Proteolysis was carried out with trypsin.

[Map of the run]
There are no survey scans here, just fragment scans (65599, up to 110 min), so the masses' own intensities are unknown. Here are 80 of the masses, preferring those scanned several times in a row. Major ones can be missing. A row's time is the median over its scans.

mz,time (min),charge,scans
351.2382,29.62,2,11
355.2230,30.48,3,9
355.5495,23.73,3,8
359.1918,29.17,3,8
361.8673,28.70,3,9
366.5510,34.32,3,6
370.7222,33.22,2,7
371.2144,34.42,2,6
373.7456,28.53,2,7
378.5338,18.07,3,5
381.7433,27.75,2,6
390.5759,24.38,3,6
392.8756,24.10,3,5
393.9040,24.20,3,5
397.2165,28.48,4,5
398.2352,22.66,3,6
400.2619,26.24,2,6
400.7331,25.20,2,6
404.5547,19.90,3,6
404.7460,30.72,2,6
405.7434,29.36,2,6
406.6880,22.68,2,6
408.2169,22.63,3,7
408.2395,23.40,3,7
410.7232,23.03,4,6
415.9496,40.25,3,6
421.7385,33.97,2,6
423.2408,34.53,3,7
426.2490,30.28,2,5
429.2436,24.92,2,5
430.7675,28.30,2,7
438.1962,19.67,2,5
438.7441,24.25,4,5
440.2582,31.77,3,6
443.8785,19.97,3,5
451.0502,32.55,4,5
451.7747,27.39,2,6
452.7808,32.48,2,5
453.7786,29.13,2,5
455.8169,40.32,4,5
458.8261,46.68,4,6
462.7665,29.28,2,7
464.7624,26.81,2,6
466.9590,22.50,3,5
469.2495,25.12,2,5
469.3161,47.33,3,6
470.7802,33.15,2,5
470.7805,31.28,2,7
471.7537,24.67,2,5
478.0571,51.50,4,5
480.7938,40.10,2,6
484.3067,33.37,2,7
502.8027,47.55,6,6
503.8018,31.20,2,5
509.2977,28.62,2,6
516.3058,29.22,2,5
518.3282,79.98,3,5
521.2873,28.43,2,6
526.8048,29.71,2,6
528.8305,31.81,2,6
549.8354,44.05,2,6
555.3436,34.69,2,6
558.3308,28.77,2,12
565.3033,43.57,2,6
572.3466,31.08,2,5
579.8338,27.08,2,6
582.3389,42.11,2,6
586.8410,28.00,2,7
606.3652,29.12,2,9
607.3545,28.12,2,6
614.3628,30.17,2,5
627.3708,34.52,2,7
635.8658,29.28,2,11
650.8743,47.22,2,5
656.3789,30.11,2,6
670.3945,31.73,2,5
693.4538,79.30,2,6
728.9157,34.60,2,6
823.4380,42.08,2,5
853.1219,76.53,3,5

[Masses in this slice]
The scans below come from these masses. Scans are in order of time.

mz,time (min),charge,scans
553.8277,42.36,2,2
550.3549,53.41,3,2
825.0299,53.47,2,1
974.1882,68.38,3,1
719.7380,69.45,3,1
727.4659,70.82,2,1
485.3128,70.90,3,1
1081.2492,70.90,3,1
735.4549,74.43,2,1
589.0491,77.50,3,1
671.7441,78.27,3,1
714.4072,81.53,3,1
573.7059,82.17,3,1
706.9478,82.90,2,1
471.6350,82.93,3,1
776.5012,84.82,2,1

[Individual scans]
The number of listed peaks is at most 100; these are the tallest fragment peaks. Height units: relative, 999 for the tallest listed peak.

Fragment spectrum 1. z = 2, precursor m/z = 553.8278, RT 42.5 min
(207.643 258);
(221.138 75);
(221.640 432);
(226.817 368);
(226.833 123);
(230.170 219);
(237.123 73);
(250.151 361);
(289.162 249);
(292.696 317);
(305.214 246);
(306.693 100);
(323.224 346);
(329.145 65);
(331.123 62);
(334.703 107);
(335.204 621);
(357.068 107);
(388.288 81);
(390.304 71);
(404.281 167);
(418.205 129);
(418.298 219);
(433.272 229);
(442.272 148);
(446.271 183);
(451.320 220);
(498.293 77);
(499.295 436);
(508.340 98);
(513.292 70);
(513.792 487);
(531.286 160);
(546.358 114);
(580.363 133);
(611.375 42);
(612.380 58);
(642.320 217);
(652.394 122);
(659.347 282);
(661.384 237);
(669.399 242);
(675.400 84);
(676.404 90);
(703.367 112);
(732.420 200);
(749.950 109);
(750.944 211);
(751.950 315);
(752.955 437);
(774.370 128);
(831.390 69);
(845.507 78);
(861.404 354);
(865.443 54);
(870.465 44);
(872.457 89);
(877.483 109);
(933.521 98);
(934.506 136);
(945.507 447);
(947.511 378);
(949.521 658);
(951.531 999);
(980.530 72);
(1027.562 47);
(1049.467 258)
Sequence: [+304.2071]-VAGEALSR (40%) / anything else (60%)
Identified fragments: 446.271 -> y4, 703.367 -> y7, 404.281 -> b1, 661.384 -> b4, 732.420 -> b5, 845.507 -> b6, 305.214 -> cleaved tag
Further peaks fit a co-eluting peptide: [+304.2071]-HGLGMSDQIENR/3 at m/z 554.28, with 289.162 -> y2, 418.205 -> y3, 499.295 -> b2, 531.286 -> y4, 612.380 -> b3, 659.347 -> y5, 669.399 -> b4, 774.370 -> y6, 861.404 -> y7, 1049.467 -> y9

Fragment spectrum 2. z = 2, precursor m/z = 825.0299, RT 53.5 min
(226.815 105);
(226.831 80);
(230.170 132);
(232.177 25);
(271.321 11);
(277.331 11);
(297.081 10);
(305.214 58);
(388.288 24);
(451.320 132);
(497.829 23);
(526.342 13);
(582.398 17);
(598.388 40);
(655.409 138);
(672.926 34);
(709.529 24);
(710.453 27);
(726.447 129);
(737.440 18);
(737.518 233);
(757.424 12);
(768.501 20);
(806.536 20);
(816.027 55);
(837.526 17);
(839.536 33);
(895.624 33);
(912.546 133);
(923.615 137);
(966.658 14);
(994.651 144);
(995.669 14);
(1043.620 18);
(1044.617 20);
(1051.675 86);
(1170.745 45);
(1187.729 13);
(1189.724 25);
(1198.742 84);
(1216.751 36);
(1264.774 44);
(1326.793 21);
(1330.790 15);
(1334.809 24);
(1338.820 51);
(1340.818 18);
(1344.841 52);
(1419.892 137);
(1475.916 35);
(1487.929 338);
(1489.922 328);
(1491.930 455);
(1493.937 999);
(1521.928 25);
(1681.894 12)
Sequence: [+304.2071]-K[+304.2071]SVAGFK[+304.2071] (98%)
Identified fragments: 451.320 -> y1, 598.388 -> y2, 655.409 -> y3, 726.447 -> y4, 912.546 -> y6, 737.518 -> b1, 923.615 -> b3, 994.651 -> b4, 497.829 -> b4^2, 1051.675 -> b5, 526.342 -> b5^2, 1198.742 -> b6, 806.536 -> b2-H2O, 895.624 -> a3, 966.658 -> a4, 1170.745 -> a6, 816.027 -> precursor-H2O^2, 305.214 -> cleaved tag

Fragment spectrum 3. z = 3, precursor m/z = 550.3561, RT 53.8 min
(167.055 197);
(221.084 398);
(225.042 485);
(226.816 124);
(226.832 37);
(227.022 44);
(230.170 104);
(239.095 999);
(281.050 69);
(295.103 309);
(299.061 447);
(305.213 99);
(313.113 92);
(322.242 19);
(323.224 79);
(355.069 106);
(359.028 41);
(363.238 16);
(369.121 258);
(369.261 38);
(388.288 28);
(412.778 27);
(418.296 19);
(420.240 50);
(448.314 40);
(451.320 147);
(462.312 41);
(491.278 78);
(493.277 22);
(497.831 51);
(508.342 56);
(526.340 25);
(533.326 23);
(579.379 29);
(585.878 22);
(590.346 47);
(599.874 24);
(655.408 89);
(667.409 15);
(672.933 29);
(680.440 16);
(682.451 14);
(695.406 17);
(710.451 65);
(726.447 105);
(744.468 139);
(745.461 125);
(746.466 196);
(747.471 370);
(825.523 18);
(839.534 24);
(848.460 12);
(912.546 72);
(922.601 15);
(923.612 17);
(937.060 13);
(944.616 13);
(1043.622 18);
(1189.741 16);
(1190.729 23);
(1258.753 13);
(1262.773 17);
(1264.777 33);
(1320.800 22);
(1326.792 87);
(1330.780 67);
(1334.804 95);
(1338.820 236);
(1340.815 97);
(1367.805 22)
The same neutral mass as scan 2, in a different charge state and at about the same time. Recurring here: scan 2's b3, b4^2, b5^2, y1, y3, y4 and y6.
Sequence: [+304.2071]-K[+304.2071]SVAGFK[+304.2071] (90%)
Identified fragments: 451.320 -> y1, 655.408 -> y3, 726.447 -> y4, 825.523 -> y5, 912.546 -> y6, 369.261 -> b1^2, 412.778 -> b2^2, 923.612 -> b3, 462.312 -> b3^2, 497.831 -> b4^2, 526.340 -> b5^2, 599.874 -> b6^2, 305.213 -> cleaved tag

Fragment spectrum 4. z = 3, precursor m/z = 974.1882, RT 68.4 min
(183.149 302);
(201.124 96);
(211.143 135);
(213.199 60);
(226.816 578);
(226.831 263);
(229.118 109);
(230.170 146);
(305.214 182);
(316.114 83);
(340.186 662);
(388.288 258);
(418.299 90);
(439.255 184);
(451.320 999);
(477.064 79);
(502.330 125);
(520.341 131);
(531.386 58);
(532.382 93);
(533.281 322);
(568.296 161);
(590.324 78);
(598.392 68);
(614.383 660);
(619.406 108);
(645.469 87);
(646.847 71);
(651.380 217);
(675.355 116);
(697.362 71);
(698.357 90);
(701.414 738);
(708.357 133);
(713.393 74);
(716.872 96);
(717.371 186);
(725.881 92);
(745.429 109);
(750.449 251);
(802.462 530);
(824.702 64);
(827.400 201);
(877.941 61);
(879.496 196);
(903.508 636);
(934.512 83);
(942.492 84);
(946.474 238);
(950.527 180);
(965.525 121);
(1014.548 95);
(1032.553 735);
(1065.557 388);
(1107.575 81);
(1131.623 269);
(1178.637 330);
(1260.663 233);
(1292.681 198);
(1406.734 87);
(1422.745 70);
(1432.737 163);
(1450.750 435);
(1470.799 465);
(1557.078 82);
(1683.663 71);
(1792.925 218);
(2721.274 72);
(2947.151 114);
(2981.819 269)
Sequence: MSK[+304.2071]VEADLNGTPIEVETTSYK[+304.2071] (99%)
Identified fragments: 451.320 -> y1, 614.383 -> y2, 701.414 -> y3, 802.462 -> y4, 903.508 -> y5, 1032.553 -> y6, 1131.623 -> y7, 1260.663 -> y8, 1470.799 -> y10, 651.380 -> b3, 750.449 -> b4, 879.496 -> b5, 950.527 -> b6, 1065.557 -> b7, 533.281 -> b7^2, 1178.637 -> b8, 1292.681 -> b9, 646.847 -> b9^2, 675.355 -> b10^2, 1450.750 -> b11, 725.881 -> b11^2, 1014.548 -> y6-H2O, 1432.737 -> b11-H2O, 716.872 -> b11-H2O^2, 717.371 -> b11-NH3^2, 183.149 -> internal PI-CO, 201.124 -> internal VE-CO, 211.143 -> internal PI, 229.118 -> internal VE, 316.114 -> internal EAD, 340.186 -> internal PIE, 439.255 -> internal PIEV, 502.330 -> internal SK[+304.2071]-H2O, 520.341 -> internal SK[+304.2071], 568.296 -> internal PIEVE, 619.406 -> internal SK[+304.2071]V, 305.214 -> cleaved tag

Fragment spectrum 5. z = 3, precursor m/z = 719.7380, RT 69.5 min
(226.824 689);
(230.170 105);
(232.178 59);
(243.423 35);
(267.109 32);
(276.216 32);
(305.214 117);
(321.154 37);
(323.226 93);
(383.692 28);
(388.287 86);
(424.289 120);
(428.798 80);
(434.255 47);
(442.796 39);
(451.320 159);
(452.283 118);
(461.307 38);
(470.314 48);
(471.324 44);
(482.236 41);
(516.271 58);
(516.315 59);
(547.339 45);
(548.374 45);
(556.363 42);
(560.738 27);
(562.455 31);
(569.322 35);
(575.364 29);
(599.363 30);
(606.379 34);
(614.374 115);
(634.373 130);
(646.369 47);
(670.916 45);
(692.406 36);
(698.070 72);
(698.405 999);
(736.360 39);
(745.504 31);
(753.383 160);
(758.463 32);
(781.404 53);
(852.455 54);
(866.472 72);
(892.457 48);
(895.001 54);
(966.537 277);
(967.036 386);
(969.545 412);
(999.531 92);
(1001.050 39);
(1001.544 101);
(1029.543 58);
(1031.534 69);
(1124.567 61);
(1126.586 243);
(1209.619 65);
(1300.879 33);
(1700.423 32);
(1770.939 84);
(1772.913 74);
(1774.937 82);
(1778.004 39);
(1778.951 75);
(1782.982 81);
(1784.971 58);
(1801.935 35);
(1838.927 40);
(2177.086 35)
Sequence: [+304.2071]-FK[+304.2071]M[+15.9949]PYIGLTGSYR (90%)
Identified fragments: 482.236 -> y4, 753.383 -> y7, 866.472 -> y8, 1029.543 -> y9, 1126.586 -> y10, 452.283 -> b1, 442.796 -> b2^2, 516.315 -> b3^2, 646.369 -> b5^2, 321.154 -> y2-NH3, 736.360 -> y7-NH3, 1209.619 -> y11-CH4SO, 424.289 -> a1, 698.405 -> precursor-CH4SO^3, 305.214 -> cleaved tag

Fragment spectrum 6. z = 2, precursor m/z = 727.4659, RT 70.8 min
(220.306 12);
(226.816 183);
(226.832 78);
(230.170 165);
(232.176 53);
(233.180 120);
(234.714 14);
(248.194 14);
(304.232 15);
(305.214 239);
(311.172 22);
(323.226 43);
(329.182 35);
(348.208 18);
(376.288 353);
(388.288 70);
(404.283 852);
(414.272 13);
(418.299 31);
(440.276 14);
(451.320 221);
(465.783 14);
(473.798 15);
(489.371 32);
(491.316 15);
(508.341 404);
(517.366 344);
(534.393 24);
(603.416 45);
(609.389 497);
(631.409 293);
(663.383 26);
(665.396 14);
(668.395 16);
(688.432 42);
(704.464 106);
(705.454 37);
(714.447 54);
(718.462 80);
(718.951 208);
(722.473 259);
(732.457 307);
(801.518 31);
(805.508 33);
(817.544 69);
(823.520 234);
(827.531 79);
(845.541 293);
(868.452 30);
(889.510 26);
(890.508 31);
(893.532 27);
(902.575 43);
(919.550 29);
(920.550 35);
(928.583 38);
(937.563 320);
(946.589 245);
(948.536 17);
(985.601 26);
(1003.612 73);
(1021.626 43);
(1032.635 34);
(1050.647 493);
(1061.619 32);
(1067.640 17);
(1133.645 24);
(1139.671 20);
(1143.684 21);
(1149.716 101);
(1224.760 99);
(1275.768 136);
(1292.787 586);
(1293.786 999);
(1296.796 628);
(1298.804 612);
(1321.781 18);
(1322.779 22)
Sequence: [+304.2071]-VLNTLTGK[+304.2071] (99%)
Identified fragments: 451.320 -> y1, 508.341 -> y2, 609.389 -> y3, 722.473 -> y4, 823.520 -> y5, 937.563 -> y6, 1050.647 -> y7, 404.283 -> b1, 517.366 -> b2, 631.409 -> b3, 732.457 -> b4, 845.541 -> b5, 946.589 -> b6, 1003.612 -> b7, 491.316 -> y2-NH3, 704.464 -> y4-H2O, 805.508 -> y5-H2O, 919.550 -> y6-H2O, 1032.635 -> y7-H2O, 714.447 -> b4-H2O, 827.531 -> b5-H2O, 928.583 -> b6-H2O, 985.601 -> b7-H2O, 376.288 -> a1, 489.371 -> a2, 603.416 -> a3, 817.544 -> a5, 718.462 -> precursor-H2O^2, 718.951 -> precursor-NH3^2, 311.172 -> internal LNT-H2O, 329.182 -> internal LNT, 305.214 -> cleaved tag

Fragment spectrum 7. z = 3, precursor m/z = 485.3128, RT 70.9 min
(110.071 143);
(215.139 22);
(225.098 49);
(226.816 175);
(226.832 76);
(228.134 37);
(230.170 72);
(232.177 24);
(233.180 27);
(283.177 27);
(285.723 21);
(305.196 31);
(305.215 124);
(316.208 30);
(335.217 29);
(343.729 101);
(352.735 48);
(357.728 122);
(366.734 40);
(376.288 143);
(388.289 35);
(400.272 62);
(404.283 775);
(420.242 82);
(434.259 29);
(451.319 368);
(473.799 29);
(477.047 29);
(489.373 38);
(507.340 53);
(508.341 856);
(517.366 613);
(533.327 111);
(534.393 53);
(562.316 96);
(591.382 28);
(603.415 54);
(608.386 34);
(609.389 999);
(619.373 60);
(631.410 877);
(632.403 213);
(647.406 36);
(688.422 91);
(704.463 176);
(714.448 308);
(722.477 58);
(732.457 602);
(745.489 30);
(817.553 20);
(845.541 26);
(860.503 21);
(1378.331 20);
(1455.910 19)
Same neutral mass as scan 6, at another charge and at about the same time. The peaks in common include that scan's b2, b3, b4, b5, y1, y2, y3 and y4.
Sequence: [+304.2071]-VLNTLTGK[+304.2071] (99%)
Identified fragments: 451.319 -> y1, 508.341 -> y2, 609.389 -> y3, 305.196 -> y3^2, 722.477 -> y4, 404.283 -> b1, 517.366 -> b2, 631.410 -> b3, 732.457 -> b4, 845.541 -> b5, 591.382 -> y3-H2O, 704.463 -> y4-H2O, 352.735 -> y4-H2O^2, 714.448 -> b4-H2O, 376.288 -> a1, 489.373 -> a2, 603.415 -> a3, 215.139 -> internal TL, 228.134 -> internal LN, 305.215 -> cleaved tag

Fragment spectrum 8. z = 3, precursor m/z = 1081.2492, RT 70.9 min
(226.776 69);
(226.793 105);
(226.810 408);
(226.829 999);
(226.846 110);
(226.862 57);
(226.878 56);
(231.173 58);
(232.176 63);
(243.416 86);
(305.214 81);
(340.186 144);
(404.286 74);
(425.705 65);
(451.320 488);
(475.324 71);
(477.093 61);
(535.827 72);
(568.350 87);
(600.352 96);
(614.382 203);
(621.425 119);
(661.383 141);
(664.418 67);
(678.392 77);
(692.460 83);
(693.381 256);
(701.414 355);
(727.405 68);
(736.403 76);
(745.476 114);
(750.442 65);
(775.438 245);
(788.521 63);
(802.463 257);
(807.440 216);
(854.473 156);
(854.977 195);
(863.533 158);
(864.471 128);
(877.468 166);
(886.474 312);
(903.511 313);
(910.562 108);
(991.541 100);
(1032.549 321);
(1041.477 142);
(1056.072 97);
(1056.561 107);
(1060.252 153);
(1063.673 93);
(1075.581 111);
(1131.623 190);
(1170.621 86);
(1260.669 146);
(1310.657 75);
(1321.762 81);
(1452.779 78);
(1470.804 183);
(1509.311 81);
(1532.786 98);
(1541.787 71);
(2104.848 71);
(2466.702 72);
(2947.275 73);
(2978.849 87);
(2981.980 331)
Relative to scan 4, this peptide measures about 321.18 Da heavier. Recurring here: scan 4's y2, y3, y4, y5, y6, y7, y8 and y10. Moved by the same mass, divided by the ion's charge: that scan's b9^2 to 807.440, b11^2 to 886.474.
Sequence: [+304.2071]-M[+15.9949]SK[+304.2071]VEADLN[+0.9840]GTPIEVETTSYK[+304.2071] (98%)
Identified fragments: 451.320 -> y1, 614.382 -> y2, 701.414 -> y3, 802.463 -> y4, 903.511 -> y5, 1032.549 -> y6, 1131.623 -> y7, 1260.669 -> y8, 1470.804 -> y10, 535.827 -> b4^2, 600.352 -> b5^2, 693.381 -> b7^2, 807.440 -> b9^2, 886.474 -> b11^2, 991.541 -> b13^2, 1056.072 -> b14^2, 1452.779 -> y10-H2O, 1321.762 -> b7-CH4SO, 877.468 -> b11-H2O^2, 1075.581 -> precursor-NH3^3, 340.186 -> internal PIE, 305.214 -> cleaved tag

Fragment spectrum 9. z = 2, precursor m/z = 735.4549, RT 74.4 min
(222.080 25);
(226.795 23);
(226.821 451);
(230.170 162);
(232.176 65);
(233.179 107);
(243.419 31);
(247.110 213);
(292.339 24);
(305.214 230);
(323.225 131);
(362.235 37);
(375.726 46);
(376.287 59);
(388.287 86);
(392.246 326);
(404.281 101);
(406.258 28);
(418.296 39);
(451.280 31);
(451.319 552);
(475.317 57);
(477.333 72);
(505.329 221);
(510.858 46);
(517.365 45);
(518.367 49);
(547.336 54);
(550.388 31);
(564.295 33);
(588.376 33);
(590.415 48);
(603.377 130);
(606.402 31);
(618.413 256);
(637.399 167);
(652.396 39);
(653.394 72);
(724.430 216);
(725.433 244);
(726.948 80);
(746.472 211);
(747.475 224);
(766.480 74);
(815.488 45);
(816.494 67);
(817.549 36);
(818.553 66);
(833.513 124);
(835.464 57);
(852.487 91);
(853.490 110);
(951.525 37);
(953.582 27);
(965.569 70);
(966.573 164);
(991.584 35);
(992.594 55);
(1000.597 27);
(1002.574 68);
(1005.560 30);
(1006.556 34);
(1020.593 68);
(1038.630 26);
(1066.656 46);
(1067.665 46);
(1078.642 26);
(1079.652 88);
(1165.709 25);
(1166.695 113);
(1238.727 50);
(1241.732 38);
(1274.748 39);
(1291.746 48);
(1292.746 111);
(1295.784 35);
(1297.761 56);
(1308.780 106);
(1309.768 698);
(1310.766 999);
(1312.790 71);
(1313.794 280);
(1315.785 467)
Sequence: [+304.2071]-SILQSWK[+304.2071] (99%)
Identified fragments: 451.319 -> y1, 637.399 -> y2, 724.430 -> y3, 852.487 -> y4, 965.569 -> y5, 392.246 -> b1, 505.329 -> b2, 618.413 -> b3, 746.472 -> b4, 835.464 -> y4-NH3, 815.488 -> b5-H2O, 477.333 -> a2, 590.415 -> a3, 305.214 -> cleaved tag

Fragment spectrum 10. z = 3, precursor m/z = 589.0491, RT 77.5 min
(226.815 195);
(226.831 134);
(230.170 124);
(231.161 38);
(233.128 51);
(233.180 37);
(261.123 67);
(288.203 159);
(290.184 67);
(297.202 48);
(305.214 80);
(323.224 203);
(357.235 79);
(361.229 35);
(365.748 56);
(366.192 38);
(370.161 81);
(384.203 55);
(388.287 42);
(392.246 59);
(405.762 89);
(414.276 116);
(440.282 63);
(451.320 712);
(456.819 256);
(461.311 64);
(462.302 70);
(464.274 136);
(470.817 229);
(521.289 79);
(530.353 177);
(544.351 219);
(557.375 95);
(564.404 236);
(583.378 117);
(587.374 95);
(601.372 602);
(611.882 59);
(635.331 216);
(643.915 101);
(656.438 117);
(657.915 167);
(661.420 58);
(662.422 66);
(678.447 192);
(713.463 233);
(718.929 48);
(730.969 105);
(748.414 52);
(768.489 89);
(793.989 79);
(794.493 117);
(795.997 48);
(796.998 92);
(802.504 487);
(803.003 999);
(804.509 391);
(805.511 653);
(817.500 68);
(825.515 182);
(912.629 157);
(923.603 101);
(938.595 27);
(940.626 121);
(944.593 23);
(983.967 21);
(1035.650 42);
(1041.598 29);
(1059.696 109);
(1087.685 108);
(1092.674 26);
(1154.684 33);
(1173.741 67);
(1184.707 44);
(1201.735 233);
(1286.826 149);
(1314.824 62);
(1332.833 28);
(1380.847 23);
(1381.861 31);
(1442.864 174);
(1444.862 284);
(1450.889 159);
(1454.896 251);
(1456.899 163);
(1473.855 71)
Sequence: [+304.2071]-RIVGPLFNIK[+304.2071] (99%)
Identified fragments: 451.320 -> y1, 564.404 -> y2, 678.447 -> y3, 825.515 -> y4, 938.595 -> y5, 1035.650 -> y6, 1092.674 -> y7, 461.311 -> b1, 231.161 -> b1^2, 365.748 -> b4^2, 414.276 -> b5^2, 940.626 -> b6, 470.817 -> b6^2, 1087.685 -> b7, 544.351 -> b7^2, 1201.735 -> b8, 601.372 -> b8^2, 1314.824 -> b9, 657.915 -> b9^2, 661.420 -> y3-NH3, 557.375 -> b2-NH3, 656.438 -> b3-NH3, 713.463 -> b4-NH3, 357.235 -> b4-NH3^2, 405.762 -> b5-NH3^2, 923.603 -> b6-NH3, 462.302 -> b6-NH3^2, 1184.707 -> b8-NH3, 912.629 -> a6, 1059.696 -> a7, 1173.741 -> a8, 1286.826 -> a9, 583.378 -> precursor-NH3^3, 305.214 -> cleaved tag

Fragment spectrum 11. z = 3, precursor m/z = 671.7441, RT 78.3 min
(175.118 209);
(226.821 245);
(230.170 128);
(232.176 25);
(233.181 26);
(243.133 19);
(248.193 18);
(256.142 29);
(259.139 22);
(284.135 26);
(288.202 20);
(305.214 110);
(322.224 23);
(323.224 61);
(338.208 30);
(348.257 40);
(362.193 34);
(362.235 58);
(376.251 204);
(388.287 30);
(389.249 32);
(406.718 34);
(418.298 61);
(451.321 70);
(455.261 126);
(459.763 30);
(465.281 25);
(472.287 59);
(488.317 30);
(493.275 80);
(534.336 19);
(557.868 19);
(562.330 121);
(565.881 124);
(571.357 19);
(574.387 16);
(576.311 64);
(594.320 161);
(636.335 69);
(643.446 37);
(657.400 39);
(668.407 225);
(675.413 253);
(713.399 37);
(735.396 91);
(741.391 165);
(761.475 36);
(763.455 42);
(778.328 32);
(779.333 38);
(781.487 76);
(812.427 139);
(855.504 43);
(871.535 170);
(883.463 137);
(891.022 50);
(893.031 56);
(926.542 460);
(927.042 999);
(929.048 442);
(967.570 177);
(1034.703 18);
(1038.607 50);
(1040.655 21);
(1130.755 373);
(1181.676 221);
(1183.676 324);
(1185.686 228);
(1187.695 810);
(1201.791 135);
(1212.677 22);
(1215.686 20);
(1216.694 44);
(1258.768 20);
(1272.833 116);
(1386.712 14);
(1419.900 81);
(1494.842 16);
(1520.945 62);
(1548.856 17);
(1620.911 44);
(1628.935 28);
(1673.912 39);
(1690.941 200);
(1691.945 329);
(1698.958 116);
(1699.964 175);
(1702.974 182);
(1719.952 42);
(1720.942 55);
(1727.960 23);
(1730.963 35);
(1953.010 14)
Sequence: [+304.2071]-GMTFAAPIK[+304.2071]VTLR (99%)
Identified fragments: 175.118 -> y1, 288.202 -> y2, 389.249 -> y3, 488.317 -> y4, 1130.755 -> y7, 565.881 -> y7^2, 1201.791 -> y8, 1272.833 -> y9, 1419.900 -> y10, 1520.945 -> y11, 362.235 -> b1, 493.275 -> b2, 594.320 -> b3, 741.391 -> b4, 812.427 -> b5, 883.463 -> b6, 763.455 -> b9^2, 576.311 -> b3-H2O, 465.281 -> a2, 713.399 -> a4, 643.446 -> internal PIK[+304.2071], 305.214 -> cleaved tag

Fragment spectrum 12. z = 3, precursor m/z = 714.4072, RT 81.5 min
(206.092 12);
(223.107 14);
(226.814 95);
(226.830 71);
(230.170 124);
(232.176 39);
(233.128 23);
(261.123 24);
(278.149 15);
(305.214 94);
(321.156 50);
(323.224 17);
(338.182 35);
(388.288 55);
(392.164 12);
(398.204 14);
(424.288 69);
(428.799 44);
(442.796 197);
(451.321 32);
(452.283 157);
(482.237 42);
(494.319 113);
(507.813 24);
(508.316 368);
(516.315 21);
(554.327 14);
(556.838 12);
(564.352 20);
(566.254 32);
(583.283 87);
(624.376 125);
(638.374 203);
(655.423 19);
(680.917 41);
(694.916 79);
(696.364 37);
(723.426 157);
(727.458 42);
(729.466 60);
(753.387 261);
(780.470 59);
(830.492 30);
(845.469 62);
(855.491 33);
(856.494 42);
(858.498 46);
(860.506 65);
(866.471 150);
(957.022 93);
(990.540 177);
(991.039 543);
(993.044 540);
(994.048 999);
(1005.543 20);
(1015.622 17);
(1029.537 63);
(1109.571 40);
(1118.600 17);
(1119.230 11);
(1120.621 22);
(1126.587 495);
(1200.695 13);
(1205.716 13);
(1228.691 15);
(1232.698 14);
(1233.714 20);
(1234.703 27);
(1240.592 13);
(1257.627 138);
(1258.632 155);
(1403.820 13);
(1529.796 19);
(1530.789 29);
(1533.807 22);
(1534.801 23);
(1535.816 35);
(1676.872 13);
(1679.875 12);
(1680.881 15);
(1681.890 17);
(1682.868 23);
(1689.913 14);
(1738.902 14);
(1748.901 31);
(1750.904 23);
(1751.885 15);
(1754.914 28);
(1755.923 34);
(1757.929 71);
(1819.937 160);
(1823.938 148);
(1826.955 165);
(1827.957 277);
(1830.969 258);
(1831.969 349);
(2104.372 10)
Relative to scan 5, this peptide measures about 15.99 Da lighter. The peaks in common include that scan's b1, b2^2, y4, y7, y8, y9 and y10. Moved by the same mass, divided by the ion's charge: scan 5's b3^2 to 508.316, b5^2 to 638.374.
Sequence: [+304.2071]-FK[+304.2071]MPYIGLTGSYR (99%)
Identified fragments: 338.182 -> y2, 482.237 -> y4, 583.283 -> y5, 696.364 -> y6, 753.387 -> y7, 866.471 -> y8, 1029.537 -> y9, 1126.587 -> y10, 1257.627 -> y11, 845.469 -> y12^2, 452.283 -> b1, 442.796 -> b2^2, 1015.622 -> b3, 508.316 -> b3^2, 556.838 -> b4^2, 638.374 -> b5^2, 694.916 -> b6^2, 723.426 -> b7^2, 830.492 -> b9^2, 321.156 -> y2-NH3, 566.254 -> y5-NH3, 1109.571 -> y10-NH3, 1240.592 -> y11-NH3, 424.288 -> a1, 392.164 -> internal MPY, 305.214 -> cleaved tag, 1258.632 -> y11 iso1

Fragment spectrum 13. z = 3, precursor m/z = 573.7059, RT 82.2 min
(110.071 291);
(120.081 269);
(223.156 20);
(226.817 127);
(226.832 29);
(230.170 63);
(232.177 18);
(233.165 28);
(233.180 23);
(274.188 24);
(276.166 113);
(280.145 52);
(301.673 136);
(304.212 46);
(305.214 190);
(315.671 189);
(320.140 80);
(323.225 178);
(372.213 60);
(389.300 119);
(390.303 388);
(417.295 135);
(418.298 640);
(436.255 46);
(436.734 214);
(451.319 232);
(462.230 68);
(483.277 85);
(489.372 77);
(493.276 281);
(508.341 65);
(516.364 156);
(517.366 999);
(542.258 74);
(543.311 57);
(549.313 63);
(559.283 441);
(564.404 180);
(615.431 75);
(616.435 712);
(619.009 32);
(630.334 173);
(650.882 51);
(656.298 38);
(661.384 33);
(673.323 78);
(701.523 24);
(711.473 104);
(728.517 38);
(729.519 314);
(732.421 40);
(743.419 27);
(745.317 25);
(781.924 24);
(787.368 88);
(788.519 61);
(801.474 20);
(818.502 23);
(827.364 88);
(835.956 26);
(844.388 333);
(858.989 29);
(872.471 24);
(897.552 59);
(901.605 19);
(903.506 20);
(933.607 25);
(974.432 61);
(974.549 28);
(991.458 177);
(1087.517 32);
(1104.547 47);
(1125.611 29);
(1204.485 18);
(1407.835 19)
Sequence: [+304.2071]-IVLTGLPNVGK[+304.2071] (98%)
Identified fragments: 451.319 -> y1, 508.341 -> y2, 304.212 -> y3^2, 818.502 -> y5, 418.298 -> b1, 517.366 -> b2, 788.519 -> b5, 901.605 -> b6, 801.474 -> y5-NH3, 390.303 -> a1, 489.372 -> a2, 305.214 -> cleaved tag
Further peaks fit a co-eluting peptide: [+304.2071]-LVVLFGNNPGETR/3 at m/z 574.00, with 276.166 -> y2, 462.230 -> y4, 559.283 -> y5, 616.435 -> b3, 673.323 -> y6, 729.519 -> b4, 787.368 -> y7, 844.388 -> y8, 933.607 -> b6, 991.458 -> y9, 1104.547 -> y10

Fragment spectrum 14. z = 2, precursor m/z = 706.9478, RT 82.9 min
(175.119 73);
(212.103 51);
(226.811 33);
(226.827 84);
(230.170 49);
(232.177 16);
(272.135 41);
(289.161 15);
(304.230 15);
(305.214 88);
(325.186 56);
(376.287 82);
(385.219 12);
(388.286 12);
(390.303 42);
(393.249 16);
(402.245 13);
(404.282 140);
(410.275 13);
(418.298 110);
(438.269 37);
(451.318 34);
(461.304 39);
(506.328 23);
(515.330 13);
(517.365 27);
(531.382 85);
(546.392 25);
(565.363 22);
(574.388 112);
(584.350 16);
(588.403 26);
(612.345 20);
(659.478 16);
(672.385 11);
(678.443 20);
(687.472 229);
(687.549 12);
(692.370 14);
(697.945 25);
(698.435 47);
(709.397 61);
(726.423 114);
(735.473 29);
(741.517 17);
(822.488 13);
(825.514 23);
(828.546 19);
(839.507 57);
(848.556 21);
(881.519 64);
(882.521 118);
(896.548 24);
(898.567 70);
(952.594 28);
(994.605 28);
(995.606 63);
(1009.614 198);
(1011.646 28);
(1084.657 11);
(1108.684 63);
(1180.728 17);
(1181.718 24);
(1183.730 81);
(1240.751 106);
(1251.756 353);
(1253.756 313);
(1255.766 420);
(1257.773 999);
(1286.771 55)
Sequence: [+304.2071]-VGLLPNLINR (99%)
Identified fragments: 175.119 -> y1, 289.161 -> y2, 402.245 -> y3, 515.330 -> y4, 726.423 -> y6, 839.507 -> y7, 952.594 -> y8, 1009.614 -> y9, 404.282 -> b1, 461.304 -> b2, 574.388 -> b3, 687.472 -> b4, 898.567 -> b6, 1011.646 -> b7, 272.135 -> y2-NH3, 385.219 -> y3-NH3, 612.345 -> y5-NH3, 709.397 -> y6-NH3, 822.488 -> y7-NH3, 376.287 -> a1, 546.392 -> a3, 659.478 -> a4, 697.945 -> precursor-H2O^2, 698.435 -> precursor-NH3^2, 325.186 -> internal LPN, 438.269 -> internal LLPN, 305.214 -> cleaved tag
Further peaks fit a co-eluting peptide: [+304.2071]-VIAFLNK[+304.2071]/2 at m/z 706.96, with 451.318 -> y1, 517.365 -> b2, 565.363 -> y2, 588.403 -> b3, 678.443 -> y3, 735.473 -> b4, 825.514 -> y4, 848.556 -> b5, 896.548 -> y5

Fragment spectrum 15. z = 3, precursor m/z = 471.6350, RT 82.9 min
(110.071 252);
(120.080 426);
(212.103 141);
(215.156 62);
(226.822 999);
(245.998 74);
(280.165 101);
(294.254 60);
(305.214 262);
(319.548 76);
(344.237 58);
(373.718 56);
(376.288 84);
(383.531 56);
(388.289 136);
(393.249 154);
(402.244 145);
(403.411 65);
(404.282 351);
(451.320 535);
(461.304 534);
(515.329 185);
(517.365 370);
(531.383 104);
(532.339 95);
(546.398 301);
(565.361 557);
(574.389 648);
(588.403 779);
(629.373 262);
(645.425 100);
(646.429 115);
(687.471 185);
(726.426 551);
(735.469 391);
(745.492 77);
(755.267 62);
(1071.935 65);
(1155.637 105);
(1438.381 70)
The same neutral mass as scan 14, at another charge and at about the same time. The peaks in common include that scan's b1, b2, b3, b4, y3, y4 and y6.
Sequence: [+304.2071]-VGLLPNLINR (99%)
Identified fragments: 402.244 -> y3, 515.329 -> y4, 629.373 -> y5, 726.426 -> y6, 404.282 -> b1, 461.304 -> b2, 574.389 -> b3, 687.471 -> b4, 376.288 -> a1, 546.398 -> a3, 305.214 -> cleaved tag

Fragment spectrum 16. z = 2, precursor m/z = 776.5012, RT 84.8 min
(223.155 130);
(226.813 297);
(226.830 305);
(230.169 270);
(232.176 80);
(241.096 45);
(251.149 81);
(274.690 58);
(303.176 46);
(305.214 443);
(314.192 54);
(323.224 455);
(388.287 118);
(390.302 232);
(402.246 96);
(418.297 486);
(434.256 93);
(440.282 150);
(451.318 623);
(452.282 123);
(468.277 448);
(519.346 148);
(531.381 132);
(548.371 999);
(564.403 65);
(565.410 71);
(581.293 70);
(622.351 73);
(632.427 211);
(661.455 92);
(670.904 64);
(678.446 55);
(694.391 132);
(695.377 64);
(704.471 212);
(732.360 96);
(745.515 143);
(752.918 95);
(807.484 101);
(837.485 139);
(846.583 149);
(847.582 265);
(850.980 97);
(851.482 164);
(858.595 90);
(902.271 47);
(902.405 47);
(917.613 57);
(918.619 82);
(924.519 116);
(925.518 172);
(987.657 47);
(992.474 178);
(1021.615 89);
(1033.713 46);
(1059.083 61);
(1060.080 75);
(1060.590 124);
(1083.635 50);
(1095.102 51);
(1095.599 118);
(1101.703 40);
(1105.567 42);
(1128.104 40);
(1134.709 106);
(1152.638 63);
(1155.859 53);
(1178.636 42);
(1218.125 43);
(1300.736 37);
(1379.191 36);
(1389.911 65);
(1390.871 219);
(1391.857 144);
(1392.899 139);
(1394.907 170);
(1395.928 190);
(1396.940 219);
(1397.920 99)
Sequence: [+304.2071]-IITLLNEK[+304.2071] (75%) / anything else (25%)
Identified fragments: 451.318 -> y1, 807.484 -> y4, 1021.615 -> y6, 1134.709 -> y7, 418.297 -> b1, 531.381 -> b2, 632.427 -> b3, 745.515 -> b4, 858.595 -> b5, 452.282 -> y5-NH3^2, 390.302 -> a1, 305.214 -> cleaved tag

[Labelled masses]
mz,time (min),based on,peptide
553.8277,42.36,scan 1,[+304.2071]-VAGEALSR (only a guess)
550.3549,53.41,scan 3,[+304.2071]-K[+304.2071]SVAGFK[+304.2071]
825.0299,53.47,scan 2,[+304.2071]-K[+304.2071]SVAGFK[+304.2071]
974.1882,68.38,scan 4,MSK[+304.2071]VEADLNGTPIEVETTSYK[+304.2071]
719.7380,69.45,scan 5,[+304.2071]-FK[+304.2071]M[+15.9949]PYIGLTGSYR
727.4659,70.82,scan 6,[+304.2071]-VLNTLTGK[+304.2071]
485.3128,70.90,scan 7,[+304.2071]-VLNTLTGK[+304.2071]
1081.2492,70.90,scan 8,[+304.2071]-M[+15.9949]SK[+304.2071]VEADLN[+0.9840]GTPIEVETTSYK[+304.2071]
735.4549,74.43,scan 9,[+304.2071]-SILQSWK[+304.2071]
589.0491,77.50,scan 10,[+304.2071]-RIVGPLFNIK[+304.2071]
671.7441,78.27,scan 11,[+304.2071]-GMTFAAPIK[+304.2071]VTLR
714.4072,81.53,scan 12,[+304.2071]-FK[+304.2071]MPYIGLTGSYR
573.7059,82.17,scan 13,[+304.2071]-IVLTGLPNVGK[+304.2071]
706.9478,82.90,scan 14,[+304.2071]-VGLLPNLINR
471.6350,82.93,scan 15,[+304.2071]-VGLLPNLINR
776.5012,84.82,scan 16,[+304.2071]-IITLLNEK[+304.2071] (uncertain)